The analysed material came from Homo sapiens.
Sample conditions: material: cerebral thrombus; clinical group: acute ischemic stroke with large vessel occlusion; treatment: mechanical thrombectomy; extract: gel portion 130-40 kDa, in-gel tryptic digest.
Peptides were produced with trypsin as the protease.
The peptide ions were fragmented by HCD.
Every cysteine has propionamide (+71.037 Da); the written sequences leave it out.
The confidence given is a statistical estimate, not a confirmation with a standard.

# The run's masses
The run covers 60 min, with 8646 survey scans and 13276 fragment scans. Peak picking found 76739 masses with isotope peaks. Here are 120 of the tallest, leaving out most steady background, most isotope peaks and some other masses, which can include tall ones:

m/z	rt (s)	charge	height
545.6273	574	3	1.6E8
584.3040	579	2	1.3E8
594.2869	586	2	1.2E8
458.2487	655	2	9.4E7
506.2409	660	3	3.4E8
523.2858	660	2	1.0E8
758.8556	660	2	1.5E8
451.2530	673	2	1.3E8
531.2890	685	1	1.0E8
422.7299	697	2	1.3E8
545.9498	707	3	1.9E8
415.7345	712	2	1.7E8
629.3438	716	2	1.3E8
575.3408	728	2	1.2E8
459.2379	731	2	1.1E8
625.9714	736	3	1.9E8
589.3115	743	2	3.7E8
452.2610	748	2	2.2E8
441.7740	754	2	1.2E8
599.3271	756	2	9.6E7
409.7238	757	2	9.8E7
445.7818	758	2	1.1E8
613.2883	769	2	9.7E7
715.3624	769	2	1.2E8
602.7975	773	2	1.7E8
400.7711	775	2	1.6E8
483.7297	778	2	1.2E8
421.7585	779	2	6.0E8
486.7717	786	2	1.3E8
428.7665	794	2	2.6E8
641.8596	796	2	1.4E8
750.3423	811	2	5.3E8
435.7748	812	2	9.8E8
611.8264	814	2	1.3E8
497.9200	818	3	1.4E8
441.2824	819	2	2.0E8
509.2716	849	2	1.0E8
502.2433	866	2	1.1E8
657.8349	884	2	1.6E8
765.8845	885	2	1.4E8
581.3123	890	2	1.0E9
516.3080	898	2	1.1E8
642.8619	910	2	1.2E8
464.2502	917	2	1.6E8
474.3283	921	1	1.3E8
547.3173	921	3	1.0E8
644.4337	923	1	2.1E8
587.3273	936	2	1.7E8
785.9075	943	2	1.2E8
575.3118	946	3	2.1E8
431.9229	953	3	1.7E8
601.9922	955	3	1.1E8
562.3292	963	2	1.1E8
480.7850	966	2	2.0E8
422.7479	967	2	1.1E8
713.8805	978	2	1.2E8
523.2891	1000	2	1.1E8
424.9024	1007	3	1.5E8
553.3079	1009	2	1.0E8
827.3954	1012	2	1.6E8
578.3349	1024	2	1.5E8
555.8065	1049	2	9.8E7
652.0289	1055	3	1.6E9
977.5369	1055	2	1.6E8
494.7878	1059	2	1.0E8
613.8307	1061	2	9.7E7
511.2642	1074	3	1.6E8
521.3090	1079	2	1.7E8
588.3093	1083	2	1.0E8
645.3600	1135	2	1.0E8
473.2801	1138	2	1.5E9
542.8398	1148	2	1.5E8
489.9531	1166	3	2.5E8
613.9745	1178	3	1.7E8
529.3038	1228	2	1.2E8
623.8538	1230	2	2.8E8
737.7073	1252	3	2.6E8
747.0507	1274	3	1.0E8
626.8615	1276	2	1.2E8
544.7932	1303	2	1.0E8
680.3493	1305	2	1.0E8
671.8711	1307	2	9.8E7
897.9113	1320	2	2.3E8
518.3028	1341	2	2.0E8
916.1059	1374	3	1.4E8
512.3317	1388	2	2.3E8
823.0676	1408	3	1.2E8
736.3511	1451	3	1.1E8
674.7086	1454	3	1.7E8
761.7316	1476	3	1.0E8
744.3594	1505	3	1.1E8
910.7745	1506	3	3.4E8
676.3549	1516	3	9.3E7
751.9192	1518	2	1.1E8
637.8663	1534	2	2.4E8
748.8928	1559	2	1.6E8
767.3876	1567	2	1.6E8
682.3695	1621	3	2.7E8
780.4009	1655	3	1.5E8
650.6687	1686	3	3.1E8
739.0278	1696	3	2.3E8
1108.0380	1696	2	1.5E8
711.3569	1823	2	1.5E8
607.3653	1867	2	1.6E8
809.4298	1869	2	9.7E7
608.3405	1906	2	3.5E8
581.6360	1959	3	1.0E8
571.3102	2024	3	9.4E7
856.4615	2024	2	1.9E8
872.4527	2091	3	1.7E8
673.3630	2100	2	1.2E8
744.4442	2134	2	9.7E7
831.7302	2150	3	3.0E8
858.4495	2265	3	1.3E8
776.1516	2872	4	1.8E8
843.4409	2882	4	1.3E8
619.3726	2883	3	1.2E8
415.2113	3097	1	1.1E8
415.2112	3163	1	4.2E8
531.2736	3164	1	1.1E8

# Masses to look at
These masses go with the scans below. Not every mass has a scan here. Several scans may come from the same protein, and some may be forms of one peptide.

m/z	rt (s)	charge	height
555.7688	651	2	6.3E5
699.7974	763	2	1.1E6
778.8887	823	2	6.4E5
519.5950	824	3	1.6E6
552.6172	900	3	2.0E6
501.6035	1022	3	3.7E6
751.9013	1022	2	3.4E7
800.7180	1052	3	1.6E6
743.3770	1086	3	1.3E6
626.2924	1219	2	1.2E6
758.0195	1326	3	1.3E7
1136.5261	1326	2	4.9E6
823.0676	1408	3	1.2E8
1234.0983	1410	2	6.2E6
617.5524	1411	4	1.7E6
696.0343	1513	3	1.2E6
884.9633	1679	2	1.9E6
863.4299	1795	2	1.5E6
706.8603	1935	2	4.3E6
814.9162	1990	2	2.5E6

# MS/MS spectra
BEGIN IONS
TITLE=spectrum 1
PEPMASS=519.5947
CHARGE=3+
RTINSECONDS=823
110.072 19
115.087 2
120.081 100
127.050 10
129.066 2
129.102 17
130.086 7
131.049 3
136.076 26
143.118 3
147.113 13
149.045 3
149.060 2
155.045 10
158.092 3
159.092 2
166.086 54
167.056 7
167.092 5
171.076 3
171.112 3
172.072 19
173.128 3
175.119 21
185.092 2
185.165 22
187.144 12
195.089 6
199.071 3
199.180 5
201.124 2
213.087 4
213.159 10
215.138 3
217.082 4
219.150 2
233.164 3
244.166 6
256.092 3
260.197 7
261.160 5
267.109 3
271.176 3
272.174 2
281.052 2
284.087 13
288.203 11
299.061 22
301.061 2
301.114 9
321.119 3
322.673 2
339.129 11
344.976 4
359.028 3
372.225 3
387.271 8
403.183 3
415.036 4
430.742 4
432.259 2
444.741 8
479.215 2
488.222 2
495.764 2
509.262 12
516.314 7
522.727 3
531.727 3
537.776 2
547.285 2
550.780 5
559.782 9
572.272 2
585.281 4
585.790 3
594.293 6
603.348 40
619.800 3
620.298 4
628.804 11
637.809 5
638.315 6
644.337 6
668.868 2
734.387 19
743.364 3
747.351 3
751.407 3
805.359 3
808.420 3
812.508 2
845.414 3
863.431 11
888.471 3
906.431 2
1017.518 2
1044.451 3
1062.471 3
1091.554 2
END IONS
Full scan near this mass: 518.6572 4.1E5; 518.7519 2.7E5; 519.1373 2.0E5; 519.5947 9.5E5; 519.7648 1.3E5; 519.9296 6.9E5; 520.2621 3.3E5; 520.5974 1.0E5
Shortlist:
- LVSNHSLHETSSVF	99%
Source protein: Filamin-A (FLNA, P21333)
Peak identities:
Imm-H	110.072
Imm-F	120.081
y1	166.086
a2	185.165
b2	213.159
b8^2	444.741
b9^2	509.262
b10-H2O^2	550.780
b10^2	559.782
y10^2	572.272
b11-H2O^2	594.293
y11-H2O^2	620.298
b12-H2O^2	637.809
b6	638.315
b7-NH3	734.387
b7	751.407
b8	888.471
b9	1017.518

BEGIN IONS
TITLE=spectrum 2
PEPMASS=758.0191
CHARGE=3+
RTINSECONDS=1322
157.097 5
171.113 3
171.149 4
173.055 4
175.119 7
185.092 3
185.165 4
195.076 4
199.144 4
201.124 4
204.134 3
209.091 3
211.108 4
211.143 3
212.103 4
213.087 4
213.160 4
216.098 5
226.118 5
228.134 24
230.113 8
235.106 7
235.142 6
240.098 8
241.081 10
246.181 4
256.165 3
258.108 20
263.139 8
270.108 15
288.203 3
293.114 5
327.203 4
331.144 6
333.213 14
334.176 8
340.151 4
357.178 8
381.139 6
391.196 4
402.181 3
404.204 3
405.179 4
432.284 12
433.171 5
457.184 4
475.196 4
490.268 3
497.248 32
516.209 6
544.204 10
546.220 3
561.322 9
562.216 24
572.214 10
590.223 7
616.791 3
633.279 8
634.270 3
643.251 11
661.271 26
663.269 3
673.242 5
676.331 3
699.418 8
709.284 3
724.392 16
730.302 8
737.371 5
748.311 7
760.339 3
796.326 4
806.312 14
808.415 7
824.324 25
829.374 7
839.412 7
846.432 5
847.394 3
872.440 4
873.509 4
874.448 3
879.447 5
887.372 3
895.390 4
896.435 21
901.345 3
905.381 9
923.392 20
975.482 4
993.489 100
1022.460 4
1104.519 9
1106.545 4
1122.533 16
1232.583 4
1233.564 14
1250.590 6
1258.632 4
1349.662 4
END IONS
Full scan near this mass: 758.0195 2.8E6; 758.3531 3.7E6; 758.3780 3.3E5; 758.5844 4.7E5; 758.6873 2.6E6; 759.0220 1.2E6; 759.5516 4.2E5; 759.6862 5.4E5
Shortlist:
- DGSCGVAYVVQEPGDYEVSVK	99%
Source protein: Filamin-A (FLNA, P21333)
Peak identities:
internal GV	157.097
internal VA	171.113
internal VV-CO	171.149
b2	173.055
internal VV	199.144
internal VQ	228.134
internal QE-CO	230.113
internal AY	235.106
internal YV-CO	235.142
internal QE-H2O	240.098
y2	246.181
internal QE	258.108
internal YV	263.139
internal PGD	270.108
internal YE	293.114
internal VVQ	327.203
internal CGV	331.144
y3	333.213
internal VAY	334.176
internal VQE	357.178
internal GVAY	391.196
internal CGVA	402.181
y4	432.284
internal PGDY	433.171
internal YVVQ	490.268
y9^2	497.248
y5	561.322
internal PGDYE	562.216
b6-H2O	572.214
b6	590.223
y11-H2O^2	616.791
b7-H2O	643.251
y6	724.392
a8	796.326
b8-H2O	806.312
b8	824.324
y7	839.412
y8	896.435
b9-H2O	905.381
b9	923.392
y9-H2O	975.482
y9	993.489
b10	1022.460
y10-H2O	1104.519
y10	1122.533
y11-H2O	1232.583
y11-NH3	1233.564
y11	1250.590
y12	1349.662

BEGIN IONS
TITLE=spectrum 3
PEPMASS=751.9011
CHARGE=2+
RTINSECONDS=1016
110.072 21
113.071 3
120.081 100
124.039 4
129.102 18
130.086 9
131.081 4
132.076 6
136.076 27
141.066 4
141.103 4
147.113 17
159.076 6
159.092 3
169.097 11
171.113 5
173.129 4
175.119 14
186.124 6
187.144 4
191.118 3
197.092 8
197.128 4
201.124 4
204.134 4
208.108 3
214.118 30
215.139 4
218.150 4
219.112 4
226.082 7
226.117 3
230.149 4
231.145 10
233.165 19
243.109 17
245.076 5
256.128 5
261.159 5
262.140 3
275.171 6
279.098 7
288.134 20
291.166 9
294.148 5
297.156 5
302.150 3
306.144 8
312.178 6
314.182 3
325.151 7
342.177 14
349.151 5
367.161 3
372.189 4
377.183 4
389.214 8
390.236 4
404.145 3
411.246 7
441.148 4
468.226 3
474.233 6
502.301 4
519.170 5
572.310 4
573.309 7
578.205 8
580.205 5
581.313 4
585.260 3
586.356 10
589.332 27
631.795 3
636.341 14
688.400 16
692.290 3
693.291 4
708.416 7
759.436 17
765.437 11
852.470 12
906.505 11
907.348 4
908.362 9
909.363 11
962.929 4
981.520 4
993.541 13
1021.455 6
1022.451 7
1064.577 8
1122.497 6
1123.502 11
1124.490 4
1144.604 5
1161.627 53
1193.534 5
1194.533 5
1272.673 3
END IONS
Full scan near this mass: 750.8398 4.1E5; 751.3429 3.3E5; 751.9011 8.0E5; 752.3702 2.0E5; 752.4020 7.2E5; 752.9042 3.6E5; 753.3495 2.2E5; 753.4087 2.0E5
Shortlist:
- VNQPASFAVSLNGAK	99%
Source protein: Filamin-A (FLNA, P21333)
Peak identities:
Imm-F	120.081
y1-H2O	129.102
y1-NH3	130.086
internal AS-CO	131.081
internal AS-H2O	141.066
internal PA-CO	141.103
y1	147.113
internal AS	159.076
internal PA	169.097
internal AV	171.113
a2	186.124
internal FA-CO	191.118
b2-NH3	197.092
y2-NH3	201.124
b2	214.118
y2	218.150
internal FA	219.112
internal QP	226.117
internal NQ	243.109
internal PAS	256.128
y3	275.171
internal ASF-H2O	288.134
internal QPA	297.156
internal ASF	306.144
a3	314.182
b3-NH3	325.151
b3	342.177
y4-NH3	372.189
internal ASFA	377.183
y4	389.214
internal PASFA	474.233
y5	502.301
y6-NH3	572.310
y12^2	581.313
y6	589.332
y13-H2O^2	636.341
y7	688.400
y8	759.436
y9	906.505
y10	993.541
y11	1064.577
y12-NH3	1144.604
y12	1161.627

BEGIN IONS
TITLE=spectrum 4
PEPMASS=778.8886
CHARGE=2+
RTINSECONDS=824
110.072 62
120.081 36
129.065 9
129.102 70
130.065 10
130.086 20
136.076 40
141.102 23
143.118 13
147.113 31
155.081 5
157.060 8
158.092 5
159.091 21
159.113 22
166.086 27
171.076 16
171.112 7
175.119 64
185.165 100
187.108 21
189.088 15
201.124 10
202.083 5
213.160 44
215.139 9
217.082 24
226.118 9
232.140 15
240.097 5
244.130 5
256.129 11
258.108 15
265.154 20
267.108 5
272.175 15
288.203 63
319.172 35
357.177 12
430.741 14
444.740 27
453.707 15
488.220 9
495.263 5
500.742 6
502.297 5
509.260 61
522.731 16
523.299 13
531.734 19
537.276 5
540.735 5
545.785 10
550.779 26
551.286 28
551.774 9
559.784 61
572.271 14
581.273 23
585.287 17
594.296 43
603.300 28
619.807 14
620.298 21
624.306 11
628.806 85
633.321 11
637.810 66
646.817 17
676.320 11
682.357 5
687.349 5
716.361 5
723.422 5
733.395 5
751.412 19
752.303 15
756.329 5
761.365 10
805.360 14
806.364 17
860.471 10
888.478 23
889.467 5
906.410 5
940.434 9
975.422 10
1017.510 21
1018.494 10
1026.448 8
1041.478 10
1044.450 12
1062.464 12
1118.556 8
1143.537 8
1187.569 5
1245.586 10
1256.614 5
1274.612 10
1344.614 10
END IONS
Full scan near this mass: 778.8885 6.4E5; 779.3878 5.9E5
The same neutral mass as scan 1, at another charge and at about the same time. Shared peaks include that scan's b7, b8, b8^2, b9, b9^2, b10^2, y1 and y10^2.
Shortlist:
- LVSNHSLHETSSVF	99%
Source protein: Filamin-A (FLNA, P21333)
Peak identities:
Imm-H	110.072
Imm-F	120.081
internal VS-CO	159.113
y1	166.086
internal TS-H2O	171.076
a2	185.165
internal VS	187.108
internal TS	189.088
internal SL	201.124
internal SN	202.083
b2	213.160
y2	265.154
internal HE	267.108
b8^2	444.740
b9-NH3^2	500.742
b9^2	509.260
a5	523.299
b10-H2O^2	550.779
b5	551.286
b10^2	559.784
y10^2	572.271
b11-H2O^2	594.296
b11^2	603.300
y11-H2O^2	620.298
b12-H2O^2	637.810
b12^2	646.817
b13-H2O^2	687.349
b7-H2O	733.395
b7	751.412
y7	806.364
a8	860.471
b8	888.478
b9	1017.510
b10	1118.556
y10	1143.537
b11-H2O	1187.569
b12-H2O	1274.612
y12	1344.614

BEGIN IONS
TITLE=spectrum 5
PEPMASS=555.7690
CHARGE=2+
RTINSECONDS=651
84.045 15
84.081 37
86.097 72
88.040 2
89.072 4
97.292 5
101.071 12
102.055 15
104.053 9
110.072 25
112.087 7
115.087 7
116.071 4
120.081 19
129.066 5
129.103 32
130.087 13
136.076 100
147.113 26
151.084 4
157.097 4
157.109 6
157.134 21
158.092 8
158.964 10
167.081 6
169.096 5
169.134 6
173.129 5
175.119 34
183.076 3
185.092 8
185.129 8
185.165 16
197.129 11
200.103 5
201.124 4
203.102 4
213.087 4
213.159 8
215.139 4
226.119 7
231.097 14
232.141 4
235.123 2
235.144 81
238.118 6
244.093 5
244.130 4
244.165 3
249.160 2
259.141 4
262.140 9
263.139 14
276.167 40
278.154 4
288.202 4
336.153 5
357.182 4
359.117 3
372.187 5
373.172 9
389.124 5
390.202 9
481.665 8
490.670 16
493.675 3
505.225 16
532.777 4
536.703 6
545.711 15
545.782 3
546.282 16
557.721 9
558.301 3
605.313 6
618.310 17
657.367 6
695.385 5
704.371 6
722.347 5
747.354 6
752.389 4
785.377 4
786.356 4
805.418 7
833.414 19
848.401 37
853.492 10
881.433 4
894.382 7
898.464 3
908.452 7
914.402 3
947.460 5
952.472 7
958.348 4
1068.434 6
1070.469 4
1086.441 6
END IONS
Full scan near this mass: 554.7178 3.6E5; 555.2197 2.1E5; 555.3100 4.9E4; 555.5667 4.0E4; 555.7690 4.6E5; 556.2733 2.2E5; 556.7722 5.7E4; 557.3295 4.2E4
Shortlist:
- YVTEIDQDK	99%
Source protein: Filamin-A (FLNA, P21333)
Peak identities:
Imm-E-H2O	84.045
Imm-K-NH3	84.081
Imm-L/I	86.097
Imm-D	88.040
Imm-Q	101.071
Imm-E	102.055
y1-H2O	129.103
y1-NH3	130.087
Imm-Y	136.076
y1	147.113
a2	235.144
y2-H2O	244.130
y2	262.140
b2	263.139
y3-H2O	372.187
y3-NH3	373.172
y3	390.202
y4	505.225
y5	618.310
y6	747.354
y7	848.401
y8	947.460

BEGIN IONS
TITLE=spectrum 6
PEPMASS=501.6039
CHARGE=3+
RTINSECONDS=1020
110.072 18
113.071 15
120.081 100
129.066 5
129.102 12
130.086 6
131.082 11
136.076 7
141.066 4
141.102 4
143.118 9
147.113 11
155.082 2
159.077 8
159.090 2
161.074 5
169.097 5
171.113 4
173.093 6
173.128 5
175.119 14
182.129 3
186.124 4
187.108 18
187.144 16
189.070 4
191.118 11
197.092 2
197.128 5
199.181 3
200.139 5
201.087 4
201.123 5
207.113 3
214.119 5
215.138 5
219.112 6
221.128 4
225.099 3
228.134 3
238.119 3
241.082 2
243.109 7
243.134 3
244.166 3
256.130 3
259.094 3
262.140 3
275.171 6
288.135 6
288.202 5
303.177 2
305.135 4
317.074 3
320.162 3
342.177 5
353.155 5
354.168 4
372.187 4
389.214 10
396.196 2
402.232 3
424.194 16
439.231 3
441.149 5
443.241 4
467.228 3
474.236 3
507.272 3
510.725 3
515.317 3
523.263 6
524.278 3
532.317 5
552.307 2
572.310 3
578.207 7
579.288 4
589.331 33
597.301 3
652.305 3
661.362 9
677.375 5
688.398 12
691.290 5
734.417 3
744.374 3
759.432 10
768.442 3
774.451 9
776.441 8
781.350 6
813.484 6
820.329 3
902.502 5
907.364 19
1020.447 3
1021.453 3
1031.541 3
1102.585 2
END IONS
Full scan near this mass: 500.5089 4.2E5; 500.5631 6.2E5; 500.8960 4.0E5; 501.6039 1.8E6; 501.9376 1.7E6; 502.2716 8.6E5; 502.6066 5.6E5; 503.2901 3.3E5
Same neutral mass as scan 3, at another charge and at about the same time. Recurring here: that scan's b2, b3, y1, y3, y4, y6, y7 and y8.
Shortlist:
- VNQPASFAVSLNGAK	99%
Source protein: Filamin-A (FLNA, P21333)
Peak identities:
Imm-F	120.081
y1-H2O	129.102
y1-NH3	130.086
y1	147.113
a2	186.124
b2-NH3	197.092
y2-H2O	200.139
y2-NH3	201.123
b2	214.119
internal PAS-H2O	238.119
internal NGA	243.109
internal PAS	256.130
y3	275.171
b3	342.177
y4-NH3	372.187
y4	389.214
b4	439.231
internal PASFA	474.236
y11-NH3^2	524.278
y6-NH3	572.310
b6-H2O	579.288
y6	589.331
b6	597.301
y7	688.398
b7	744.374
y8	759.432

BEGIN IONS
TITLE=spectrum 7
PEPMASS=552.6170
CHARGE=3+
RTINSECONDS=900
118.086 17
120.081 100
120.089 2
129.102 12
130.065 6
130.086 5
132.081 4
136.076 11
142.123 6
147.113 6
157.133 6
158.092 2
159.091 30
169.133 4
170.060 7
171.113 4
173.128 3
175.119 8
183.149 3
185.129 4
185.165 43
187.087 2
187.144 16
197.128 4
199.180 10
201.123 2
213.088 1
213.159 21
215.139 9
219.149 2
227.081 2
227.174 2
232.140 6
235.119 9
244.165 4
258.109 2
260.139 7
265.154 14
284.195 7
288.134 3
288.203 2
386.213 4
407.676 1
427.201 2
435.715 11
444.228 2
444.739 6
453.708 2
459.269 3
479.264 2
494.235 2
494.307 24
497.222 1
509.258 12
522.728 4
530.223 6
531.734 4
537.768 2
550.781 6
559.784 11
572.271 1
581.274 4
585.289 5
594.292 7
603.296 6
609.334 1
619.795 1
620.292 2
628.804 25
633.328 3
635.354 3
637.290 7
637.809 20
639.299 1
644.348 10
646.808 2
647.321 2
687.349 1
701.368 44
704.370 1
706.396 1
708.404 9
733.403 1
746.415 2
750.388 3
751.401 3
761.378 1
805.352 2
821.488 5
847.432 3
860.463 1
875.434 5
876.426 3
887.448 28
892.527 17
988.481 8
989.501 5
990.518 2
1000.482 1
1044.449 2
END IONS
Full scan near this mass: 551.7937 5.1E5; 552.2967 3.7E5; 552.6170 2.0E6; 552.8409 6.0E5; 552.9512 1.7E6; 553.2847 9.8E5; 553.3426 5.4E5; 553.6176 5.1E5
Against scan 4, the neutral mass is about 99.07 Da heavier. Shared peaks include scan 4's b2, b7, b8^2, b9^2, b10^2, b11^2 and b12^2. Moved by the same mass: that scan's y1 to 265.154 (y2 here).
Shortlist:
- LVSNHSLHETSSVFV	99%
Source protein: Filamin-A (FLNA, P21333)
Peak identities:
y1	118.086
Imm-F	120.081
a2	185.165
b2	213.159
y2	265.154
b8^2	444.739
b9^2	509.258
b10-H2O^2	550.781
b10^2	559.784
b11-H2O^2	594.292
b11^2	603.296
b12-H2O^2	637.809
b12^2	646.808
b13-H2O^2	687.349
b7-H2O	733.403
b7	751.401
b14-NH3^2	761.378
b9-NH3	1000.482

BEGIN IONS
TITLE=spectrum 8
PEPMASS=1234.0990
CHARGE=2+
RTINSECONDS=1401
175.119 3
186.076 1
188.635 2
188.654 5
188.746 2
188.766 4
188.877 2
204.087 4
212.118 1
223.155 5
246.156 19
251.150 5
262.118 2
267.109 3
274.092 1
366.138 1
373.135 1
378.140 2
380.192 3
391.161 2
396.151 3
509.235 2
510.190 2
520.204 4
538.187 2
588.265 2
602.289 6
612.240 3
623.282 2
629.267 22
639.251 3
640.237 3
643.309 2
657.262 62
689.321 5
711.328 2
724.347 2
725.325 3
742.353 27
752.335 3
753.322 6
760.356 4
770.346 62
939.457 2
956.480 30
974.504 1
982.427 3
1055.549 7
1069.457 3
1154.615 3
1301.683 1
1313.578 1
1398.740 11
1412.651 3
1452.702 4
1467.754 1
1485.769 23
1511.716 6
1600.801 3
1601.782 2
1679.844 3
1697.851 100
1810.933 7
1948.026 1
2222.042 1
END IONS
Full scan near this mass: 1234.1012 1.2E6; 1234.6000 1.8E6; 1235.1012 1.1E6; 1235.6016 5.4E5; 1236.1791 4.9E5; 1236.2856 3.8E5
Shortlist:
- FNEEHIPDSPFVVPVASPSGDAR	99%
Source protein: Filamin-A (FLNA, P21333)
Peak identities:
y1	175.119
internal HI-CO	223.155
y2	246.156
internal HI	251.150
b2	262.118
internal EH	267.109
internal NEE	373.135
internal EEH-H2O	378.140
internal EHI	380.192
b3	391.161
internal EEH	396.151
internal EEHI	509.235
internal NEEH	510.190
b4	520.204
y6	602.289
a5	629.267
b5-H2O	639.251
b5-NH3	640.237
internal PDSPFV	643.309
b5	657.262
y7	689.321
y8-H2O	742.353
b6-H2O	752.335
b6-NH3	753.322
y8	760.356
b6	770.346
y10-NH3	939.457
y10	956.480
y19^2	974.504
b8	982.427
y11	1055.549
b9	1069.457
y12	1154.615
y13	1301.683
b11	1313.578
y14	1398.740
b12	1412.651
y15-H2O	1467.754
y15	1485.769
b13	1511.716
y16	1600.801
y17-H2O	1679.844
y17	1697.851
y18	1810.933
b21	2222.042

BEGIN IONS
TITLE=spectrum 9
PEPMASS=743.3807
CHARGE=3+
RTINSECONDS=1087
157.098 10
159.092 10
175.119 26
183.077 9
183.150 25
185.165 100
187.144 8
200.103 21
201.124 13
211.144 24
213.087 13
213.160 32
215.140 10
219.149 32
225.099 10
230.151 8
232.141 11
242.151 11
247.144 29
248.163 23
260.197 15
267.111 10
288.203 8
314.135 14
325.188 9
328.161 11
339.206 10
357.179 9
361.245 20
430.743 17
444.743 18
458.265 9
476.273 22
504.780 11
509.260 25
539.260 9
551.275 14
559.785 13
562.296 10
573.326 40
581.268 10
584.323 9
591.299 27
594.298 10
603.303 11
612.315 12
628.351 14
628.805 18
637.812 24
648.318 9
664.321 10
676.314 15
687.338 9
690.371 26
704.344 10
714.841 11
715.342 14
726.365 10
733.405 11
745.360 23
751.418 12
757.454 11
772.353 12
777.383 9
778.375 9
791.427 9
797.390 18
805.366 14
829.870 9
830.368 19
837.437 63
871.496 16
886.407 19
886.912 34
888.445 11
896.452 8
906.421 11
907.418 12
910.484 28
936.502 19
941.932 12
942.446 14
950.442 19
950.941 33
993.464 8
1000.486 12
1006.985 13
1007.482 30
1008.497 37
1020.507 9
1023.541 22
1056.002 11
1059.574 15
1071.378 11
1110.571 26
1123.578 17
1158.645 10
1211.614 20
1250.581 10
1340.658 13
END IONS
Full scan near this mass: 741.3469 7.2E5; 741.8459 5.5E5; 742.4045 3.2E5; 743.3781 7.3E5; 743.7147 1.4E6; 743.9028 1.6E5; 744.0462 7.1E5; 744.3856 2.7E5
Relative to scan 7, this peptide measures about 572.29 Da heavier. The peaks in common include that scan's b2, b7, b8^2, b9^2, b10^2 and b11^2. Moved by the same mass: that scan's y1 to 690.371 (y6 here), y2 to 837.437 (y7 here).
Shortlist:
- LVSNHSLHETSSVFVDS[Formyl]LTK	90%
Source protein: Filamin-A (FLNA, P21333)
Peak identities:
a2	185.165
b2	213.160
y2-H2O	230.151
y2	248.163
y3	361.245
b8^2	444.743
y4-H2O	458.265
y4	476.273
b9^2	509.260
b10-NH3^2	551.275
b10^2	559.785
y5	591.299
b11-H2O^2	594.298
b11^2	603.303
b12-H2O^2	637.812
b13-H2O^2	687.338
y6	690.371
b7-H2O	733.405
b7	751.418
y7	837.437
y8	936.502
b9-NH3	1000.486
y18^2	1008.497
y9	1023.541
y10	1110.571
y11	1211.614
y12	1340.658

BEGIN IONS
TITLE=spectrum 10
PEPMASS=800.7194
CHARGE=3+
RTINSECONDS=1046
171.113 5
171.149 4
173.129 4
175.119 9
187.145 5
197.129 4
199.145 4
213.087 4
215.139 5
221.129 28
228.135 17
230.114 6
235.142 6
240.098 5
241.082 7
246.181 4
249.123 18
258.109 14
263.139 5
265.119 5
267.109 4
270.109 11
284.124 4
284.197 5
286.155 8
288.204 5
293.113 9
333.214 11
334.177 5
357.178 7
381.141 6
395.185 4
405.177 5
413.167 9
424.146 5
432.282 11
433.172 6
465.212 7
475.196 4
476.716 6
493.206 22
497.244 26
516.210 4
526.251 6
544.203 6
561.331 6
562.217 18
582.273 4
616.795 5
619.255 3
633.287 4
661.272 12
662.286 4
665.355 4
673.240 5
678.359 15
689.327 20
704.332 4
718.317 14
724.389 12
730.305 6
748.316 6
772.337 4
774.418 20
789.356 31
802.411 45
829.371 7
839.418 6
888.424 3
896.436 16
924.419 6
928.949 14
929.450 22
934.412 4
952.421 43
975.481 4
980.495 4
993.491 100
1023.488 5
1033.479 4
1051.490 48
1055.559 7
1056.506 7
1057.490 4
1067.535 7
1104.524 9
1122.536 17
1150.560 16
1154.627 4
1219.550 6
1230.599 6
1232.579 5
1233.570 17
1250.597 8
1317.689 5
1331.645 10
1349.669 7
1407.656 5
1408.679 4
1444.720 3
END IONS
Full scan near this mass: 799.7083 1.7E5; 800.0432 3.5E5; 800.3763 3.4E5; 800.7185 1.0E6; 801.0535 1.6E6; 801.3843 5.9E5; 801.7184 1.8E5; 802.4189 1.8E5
Relative to scan 2, this peptide measures about 128.10 Da heavier. Shared peaks include that scan's y6, y7, y8, y9, y9^2, y10, y11 and y12. Shifted by that mass: that scan's b6 to 718.317 (b7 here), b8 to 952.421 (b9 here), b9 to 1051.490 (b10 here), b10 to 1150.560 (b11 here).
Shortlist:
- KDGSCGVAYVVQEPGDYEVSVK	99%
Source protein: Filamin-A (FLNA, P21333)
Peak identities:
internal VA	171.113
internal VV-CO	171.149
internal VV	199.145
internal VQ	228.135
internal QE-CO	230.114
internal YV-CO	235.142
internal QE-H2O	240.098
y2	246.181
internal QE	258.109
internal YV	263.139
internal YE-CO	265.119
internal PGD	270.109
b3-NH3	284.124
internal YE	293.113
y3	333.214
internal VAY	334.177
internal VQE	357.178
b8^2	395.185
y4	432.282
internal PGDY	433.172
b9^2	476.716
y9^2	497.244
b10^2	526.251
y5	561.331
internal PGDYE	562.217
y11-H2O^2	616.795
b6	619.255
b13^2	704.332
b7	718.317
y6	724.389
b8-NH3	772.337
b8	789.356
y7	839.418
y8	896.436
b9-H2O	934.412
b9	952.421
y9-H2O	975.481
y9	993.491
b10-H2O	1033.479
b10	1051.490
y10-H2O	1104.524
y10	1122.536
b11	1150.560
y11-H2O	1232.579
y11-NH3	1233.570
y11	1250.597
y12-H2O	1331.645
y12	1349.669
b13	1407.656

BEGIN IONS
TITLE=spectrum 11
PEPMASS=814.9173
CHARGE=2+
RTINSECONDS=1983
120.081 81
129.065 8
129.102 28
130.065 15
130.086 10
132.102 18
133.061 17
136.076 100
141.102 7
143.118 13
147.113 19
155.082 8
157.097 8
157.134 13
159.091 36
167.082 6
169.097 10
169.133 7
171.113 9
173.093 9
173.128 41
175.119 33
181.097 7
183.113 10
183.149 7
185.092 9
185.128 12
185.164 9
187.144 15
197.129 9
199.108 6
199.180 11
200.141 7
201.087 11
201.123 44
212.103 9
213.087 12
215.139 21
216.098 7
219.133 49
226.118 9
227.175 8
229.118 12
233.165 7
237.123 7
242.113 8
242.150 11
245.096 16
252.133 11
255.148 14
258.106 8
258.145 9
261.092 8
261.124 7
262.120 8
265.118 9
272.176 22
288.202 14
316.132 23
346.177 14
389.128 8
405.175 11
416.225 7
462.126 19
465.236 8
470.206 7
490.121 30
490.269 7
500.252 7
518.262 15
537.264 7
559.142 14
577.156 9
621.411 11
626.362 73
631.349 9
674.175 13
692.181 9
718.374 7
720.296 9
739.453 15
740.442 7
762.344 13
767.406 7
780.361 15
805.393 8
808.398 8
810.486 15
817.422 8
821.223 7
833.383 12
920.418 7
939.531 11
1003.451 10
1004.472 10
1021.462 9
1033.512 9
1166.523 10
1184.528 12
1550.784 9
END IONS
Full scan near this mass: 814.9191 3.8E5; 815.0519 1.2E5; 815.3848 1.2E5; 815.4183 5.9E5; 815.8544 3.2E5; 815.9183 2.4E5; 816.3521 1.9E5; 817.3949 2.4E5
Shortlist:
- VTYTPM[Oxidation]APGSYLISI	98%
Source protein: Filamin-A (FLNA, P21333)
Peak identities:
y1	132.102
Imm-Y	136.076
a2	173.128
b2-H2O	183.113
b2	201.123
y2	219.133
internal APG	226.118
internal PGS	242.113
internal PM[Oxidation]A	316.132
b3-H2O	346.177
internal PGSY	405.175
b4	465.236
internal PM[Oxidation]APG	470.206
internal PGSYL	518.262
internal PGSYLI	631.349
b7-H2O	762.344
b7	780.361
b10-H2O	1003.451
b10	1021.462
b11-H2O	1166.523
b11	1184.528

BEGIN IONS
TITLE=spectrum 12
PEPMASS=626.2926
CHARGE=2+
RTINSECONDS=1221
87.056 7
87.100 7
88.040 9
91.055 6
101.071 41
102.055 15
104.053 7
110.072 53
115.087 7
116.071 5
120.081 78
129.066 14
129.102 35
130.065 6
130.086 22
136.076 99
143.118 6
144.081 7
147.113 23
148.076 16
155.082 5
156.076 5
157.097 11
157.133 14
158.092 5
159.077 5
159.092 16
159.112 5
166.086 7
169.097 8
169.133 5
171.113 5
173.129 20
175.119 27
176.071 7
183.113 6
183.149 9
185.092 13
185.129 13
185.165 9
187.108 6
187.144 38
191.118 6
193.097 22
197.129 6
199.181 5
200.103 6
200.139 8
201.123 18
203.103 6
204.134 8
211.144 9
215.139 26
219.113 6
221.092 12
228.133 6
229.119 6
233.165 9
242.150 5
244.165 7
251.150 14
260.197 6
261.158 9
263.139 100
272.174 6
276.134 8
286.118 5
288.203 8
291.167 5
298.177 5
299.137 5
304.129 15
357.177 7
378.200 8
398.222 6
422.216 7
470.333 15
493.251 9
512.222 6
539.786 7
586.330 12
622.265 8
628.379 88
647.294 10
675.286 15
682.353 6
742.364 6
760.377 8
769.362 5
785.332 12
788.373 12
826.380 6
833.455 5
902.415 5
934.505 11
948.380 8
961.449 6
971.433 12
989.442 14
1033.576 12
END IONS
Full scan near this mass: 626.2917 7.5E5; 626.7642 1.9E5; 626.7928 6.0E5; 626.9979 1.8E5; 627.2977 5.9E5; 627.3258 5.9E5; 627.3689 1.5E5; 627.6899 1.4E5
Shortlist:
- YGGPYHIGGSPF	99%
Source protein: Filamin-A (FLNA, P21333)
Peak identities:
Imm-H	110.072
Imm-F	120.081
Imm-Y	136.076
y1-H2O	148.076
y1	166.086
a2	193.097
b2	221.092
internal IGG	228.133
y2	263.139
a6	647.294
b6	675.286
a7	760.377
b7	788.373
b9	902.415
a10	961.449
b10-H2O	971.433
b10	989.442

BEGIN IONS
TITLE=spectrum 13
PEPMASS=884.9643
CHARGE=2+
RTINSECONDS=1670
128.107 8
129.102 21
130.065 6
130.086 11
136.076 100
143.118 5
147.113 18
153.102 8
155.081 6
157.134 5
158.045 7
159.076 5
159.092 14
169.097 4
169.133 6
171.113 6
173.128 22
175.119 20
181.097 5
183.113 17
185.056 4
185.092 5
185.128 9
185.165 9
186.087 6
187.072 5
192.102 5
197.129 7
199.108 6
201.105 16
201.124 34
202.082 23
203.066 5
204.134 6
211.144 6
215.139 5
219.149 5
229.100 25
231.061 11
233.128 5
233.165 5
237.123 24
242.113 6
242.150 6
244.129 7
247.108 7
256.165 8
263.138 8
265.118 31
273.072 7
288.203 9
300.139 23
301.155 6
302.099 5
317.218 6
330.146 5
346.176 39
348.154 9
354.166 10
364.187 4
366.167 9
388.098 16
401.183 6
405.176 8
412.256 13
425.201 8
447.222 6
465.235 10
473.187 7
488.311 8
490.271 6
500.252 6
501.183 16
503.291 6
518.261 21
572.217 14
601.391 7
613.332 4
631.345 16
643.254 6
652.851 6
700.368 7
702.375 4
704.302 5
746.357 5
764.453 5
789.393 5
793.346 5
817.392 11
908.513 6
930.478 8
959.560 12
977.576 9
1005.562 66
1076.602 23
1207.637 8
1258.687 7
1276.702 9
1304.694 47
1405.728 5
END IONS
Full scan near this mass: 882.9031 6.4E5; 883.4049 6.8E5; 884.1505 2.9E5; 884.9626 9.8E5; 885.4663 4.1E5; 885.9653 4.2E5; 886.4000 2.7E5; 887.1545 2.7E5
Shortlist:
- VTYTPMAPGSYLIS[Formyl]IK	85%
Source protein: Filamin-A (FLNA, P21333)
Peak identities:
y1-H2O	129.102
y1-NH3	130.086
Imm-Y	136.076
y1	147.113
a2	173.128
b2-H2O	183.113
b2	201.124
internal PGS	242.113
internal PMA	300.139
internal TPM	330.146
b3-H2O	346.176
internal TYT-H2O	348.154
b3	364.187
internal TYT	366.167
internal TPMA	401.183
internal PGSY	405.176
b4-H2O	447.222
b4	465.235
y4	488.311
y9^2	503.291
internal PGSYL	518.261
y5	601.391
internal PGSYLI	631.345
y12^2	652.851
b7-H2O	746.357
y6	764.453
y8	908.513
y9	1005.562
y10	1076.602
y11	1207.637
y12	1304.694
y13	1405.728

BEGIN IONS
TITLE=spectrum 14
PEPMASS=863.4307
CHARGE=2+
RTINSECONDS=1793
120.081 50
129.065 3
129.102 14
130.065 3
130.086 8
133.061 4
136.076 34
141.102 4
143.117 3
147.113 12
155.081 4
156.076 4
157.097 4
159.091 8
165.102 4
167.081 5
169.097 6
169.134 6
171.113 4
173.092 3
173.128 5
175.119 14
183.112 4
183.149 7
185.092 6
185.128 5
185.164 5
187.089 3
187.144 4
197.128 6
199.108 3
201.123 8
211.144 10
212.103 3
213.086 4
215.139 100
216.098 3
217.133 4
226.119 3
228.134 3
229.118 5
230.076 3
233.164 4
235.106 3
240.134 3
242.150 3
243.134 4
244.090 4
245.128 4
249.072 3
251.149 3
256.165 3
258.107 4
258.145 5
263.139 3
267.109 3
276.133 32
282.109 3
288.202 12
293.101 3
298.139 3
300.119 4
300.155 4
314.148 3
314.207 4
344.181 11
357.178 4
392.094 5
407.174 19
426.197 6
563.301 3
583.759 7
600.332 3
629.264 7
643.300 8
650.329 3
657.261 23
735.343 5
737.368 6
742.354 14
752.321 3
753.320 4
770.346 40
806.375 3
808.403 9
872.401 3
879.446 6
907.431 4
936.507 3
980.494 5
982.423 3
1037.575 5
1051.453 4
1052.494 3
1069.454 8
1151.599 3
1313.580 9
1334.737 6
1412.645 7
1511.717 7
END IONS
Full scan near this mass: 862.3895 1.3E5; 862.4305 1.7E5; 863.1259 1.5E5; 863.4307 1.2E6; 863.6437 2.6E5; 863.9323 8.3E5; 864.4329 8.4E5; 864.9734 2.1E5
Compared with scan 8, this peptide measures about 741.34 Da lighter. Shared peaks include that scan's b5, b6, b8, b9, b11, b12 and b13. Moved by the same mass: scan 8's y10 to 215.139 (y2 here), y11 to 314.207 (y3 here).
Shortlist:
- FNEEHIPDSPFVVPV	99%
Source protein: Filamin-A (FLNA, P21333)
Peak identities:
Imm-F	120.081
y2-H2O	197.128
y2	215.139
internal PDS-H2O	282.109
internal PDS	300.119
y3	314.207
b10^2	583.759
a5	629.264
b5	657.261
a6	742.354
b6-NH3	753.320
b6	770.346
b8	982.423
b9-H2O	1051.453
b9	1069.454
b11	1313.580
b12	1412.645
b13	1511.717

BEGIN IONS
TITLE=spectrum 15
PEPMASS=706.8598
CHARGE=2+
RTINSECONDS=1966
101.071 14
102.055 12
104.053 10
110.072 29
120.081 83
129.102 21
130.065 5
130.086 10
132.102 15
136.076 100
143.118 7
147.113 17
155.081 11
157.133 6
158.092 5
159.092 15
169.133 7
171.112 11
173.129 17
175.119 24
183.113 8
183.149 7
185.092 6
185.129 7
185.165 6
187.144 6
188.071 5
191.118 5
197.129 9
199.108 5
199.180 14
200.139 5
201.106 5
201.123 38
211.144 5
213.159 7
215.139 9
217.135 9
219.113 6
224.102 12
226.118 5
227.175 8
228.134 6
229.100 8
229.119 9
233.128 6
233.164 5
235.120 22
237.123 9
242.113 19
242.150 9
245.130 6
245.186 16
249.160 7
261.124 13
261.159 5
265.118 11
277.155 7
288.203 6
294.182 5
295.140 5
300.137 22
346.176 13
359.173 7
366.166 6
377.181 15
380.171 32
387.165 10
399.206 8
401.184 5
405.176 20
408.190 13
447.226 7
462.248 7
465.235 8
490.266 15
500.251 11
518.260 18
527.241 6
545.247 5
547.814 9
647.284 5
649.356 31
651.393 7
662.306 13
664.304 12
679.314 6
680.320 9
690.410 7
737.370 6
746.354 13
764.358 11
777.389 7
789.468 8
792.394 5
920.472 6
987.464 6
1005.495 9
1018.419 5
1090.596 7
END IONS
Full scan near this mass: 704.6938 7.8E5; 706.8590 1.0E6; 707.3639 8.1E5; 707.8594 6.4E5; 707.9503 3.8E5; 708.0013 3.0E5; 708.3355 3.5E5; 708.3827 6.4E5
Compared with scan 11, the neutral mass is about 216.12 Da lighter. The peaks in common include that scan's b2, b4 and y1.
Shortlist:
- VTYTPMAPGSYLI	85%
Source protein: Filamin-A (FLNA, P21333)
Peak identities:
Imm-M	104.053
y1	132.102
Imm-Y	136.076
a2	173.129
b2-H2O	183.113
b2	201.123
internal PGS-H2O	224.102
internal APG	226.118
y2-H2O	227.175
internal PGS	242.113
y2	245.186
internal PMA	300.137
b3-H2O	346.176
internal TYT	366.166
internal TPMA	401.184
internal PGSY	405.176
b4-H2O	447.226
b4	465.235
internal PGSYL	518.260
y6	649.356
b7-H2O	746.354
b7	764.358
b10-H2O	987.464

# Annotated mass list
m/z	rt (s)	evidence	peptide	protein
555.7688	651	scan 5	YVTEIDQDK	FLNA
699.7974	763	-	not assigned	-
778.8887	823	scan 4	LVSNHSLHETSSVF	FLNA
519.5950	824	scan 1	LVSNHSLHETSSVF	FLNA
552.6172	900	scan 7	LVSNHSLHETSSVFV	FLNA
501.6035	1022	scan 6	VNQPASFAVSLNGAK	FLNA
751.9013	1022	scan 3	VNQPASFAVSLNGAK	FLNA
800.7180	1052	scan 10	KDGSCGVAYVVQEPGDYEVSVK	FLNA
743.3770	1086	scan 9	LVSNHSLHETSSVFVDS[Formyl]LTK	FLNA
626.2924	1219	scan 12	YGGPYHIGGSPF	FLNA
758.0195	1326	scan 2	DGSCGVAYVVQEPGDYEVSVK	FLNA
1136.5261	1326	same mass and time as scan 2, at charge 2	DGSCGVAYVVQEPGDYEVSVK	FLNA
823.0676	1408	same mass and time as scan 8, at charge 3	FNEEHIPDSPFVVPVASPSGDAR	FLNA
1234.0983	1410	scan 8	FNEEHIPDSPFVVPVASPSGDAR	FLNA
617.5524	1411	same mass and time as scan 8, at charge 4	FNEEHIPDSPFVVPVASPSGDAR	FLNA
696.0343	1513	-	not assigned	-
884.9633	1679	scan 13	VTYTPMAPGSYLIS[Formyl]IK	FLNA
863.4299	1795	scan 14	FNEEHIPDSPFVVPV	FLNA
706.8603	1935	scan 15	VTYTPMAPGSYLI	FLNA
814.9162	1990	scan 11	VTYTPM[Oxidation]APGSYLISI	FLNA

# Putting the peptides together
- Scans 1, 2, 3, 4, 5, 6, 7, 8, 9, 10, 11, 12, 13, 14 and 15: 13 peptides of Filamin-A (FLNA, P21333). These scans cover residues 2289-2333, 2347-2361, 2379-2387, 2485-2512 and 2521-2540 of its 2647 residues.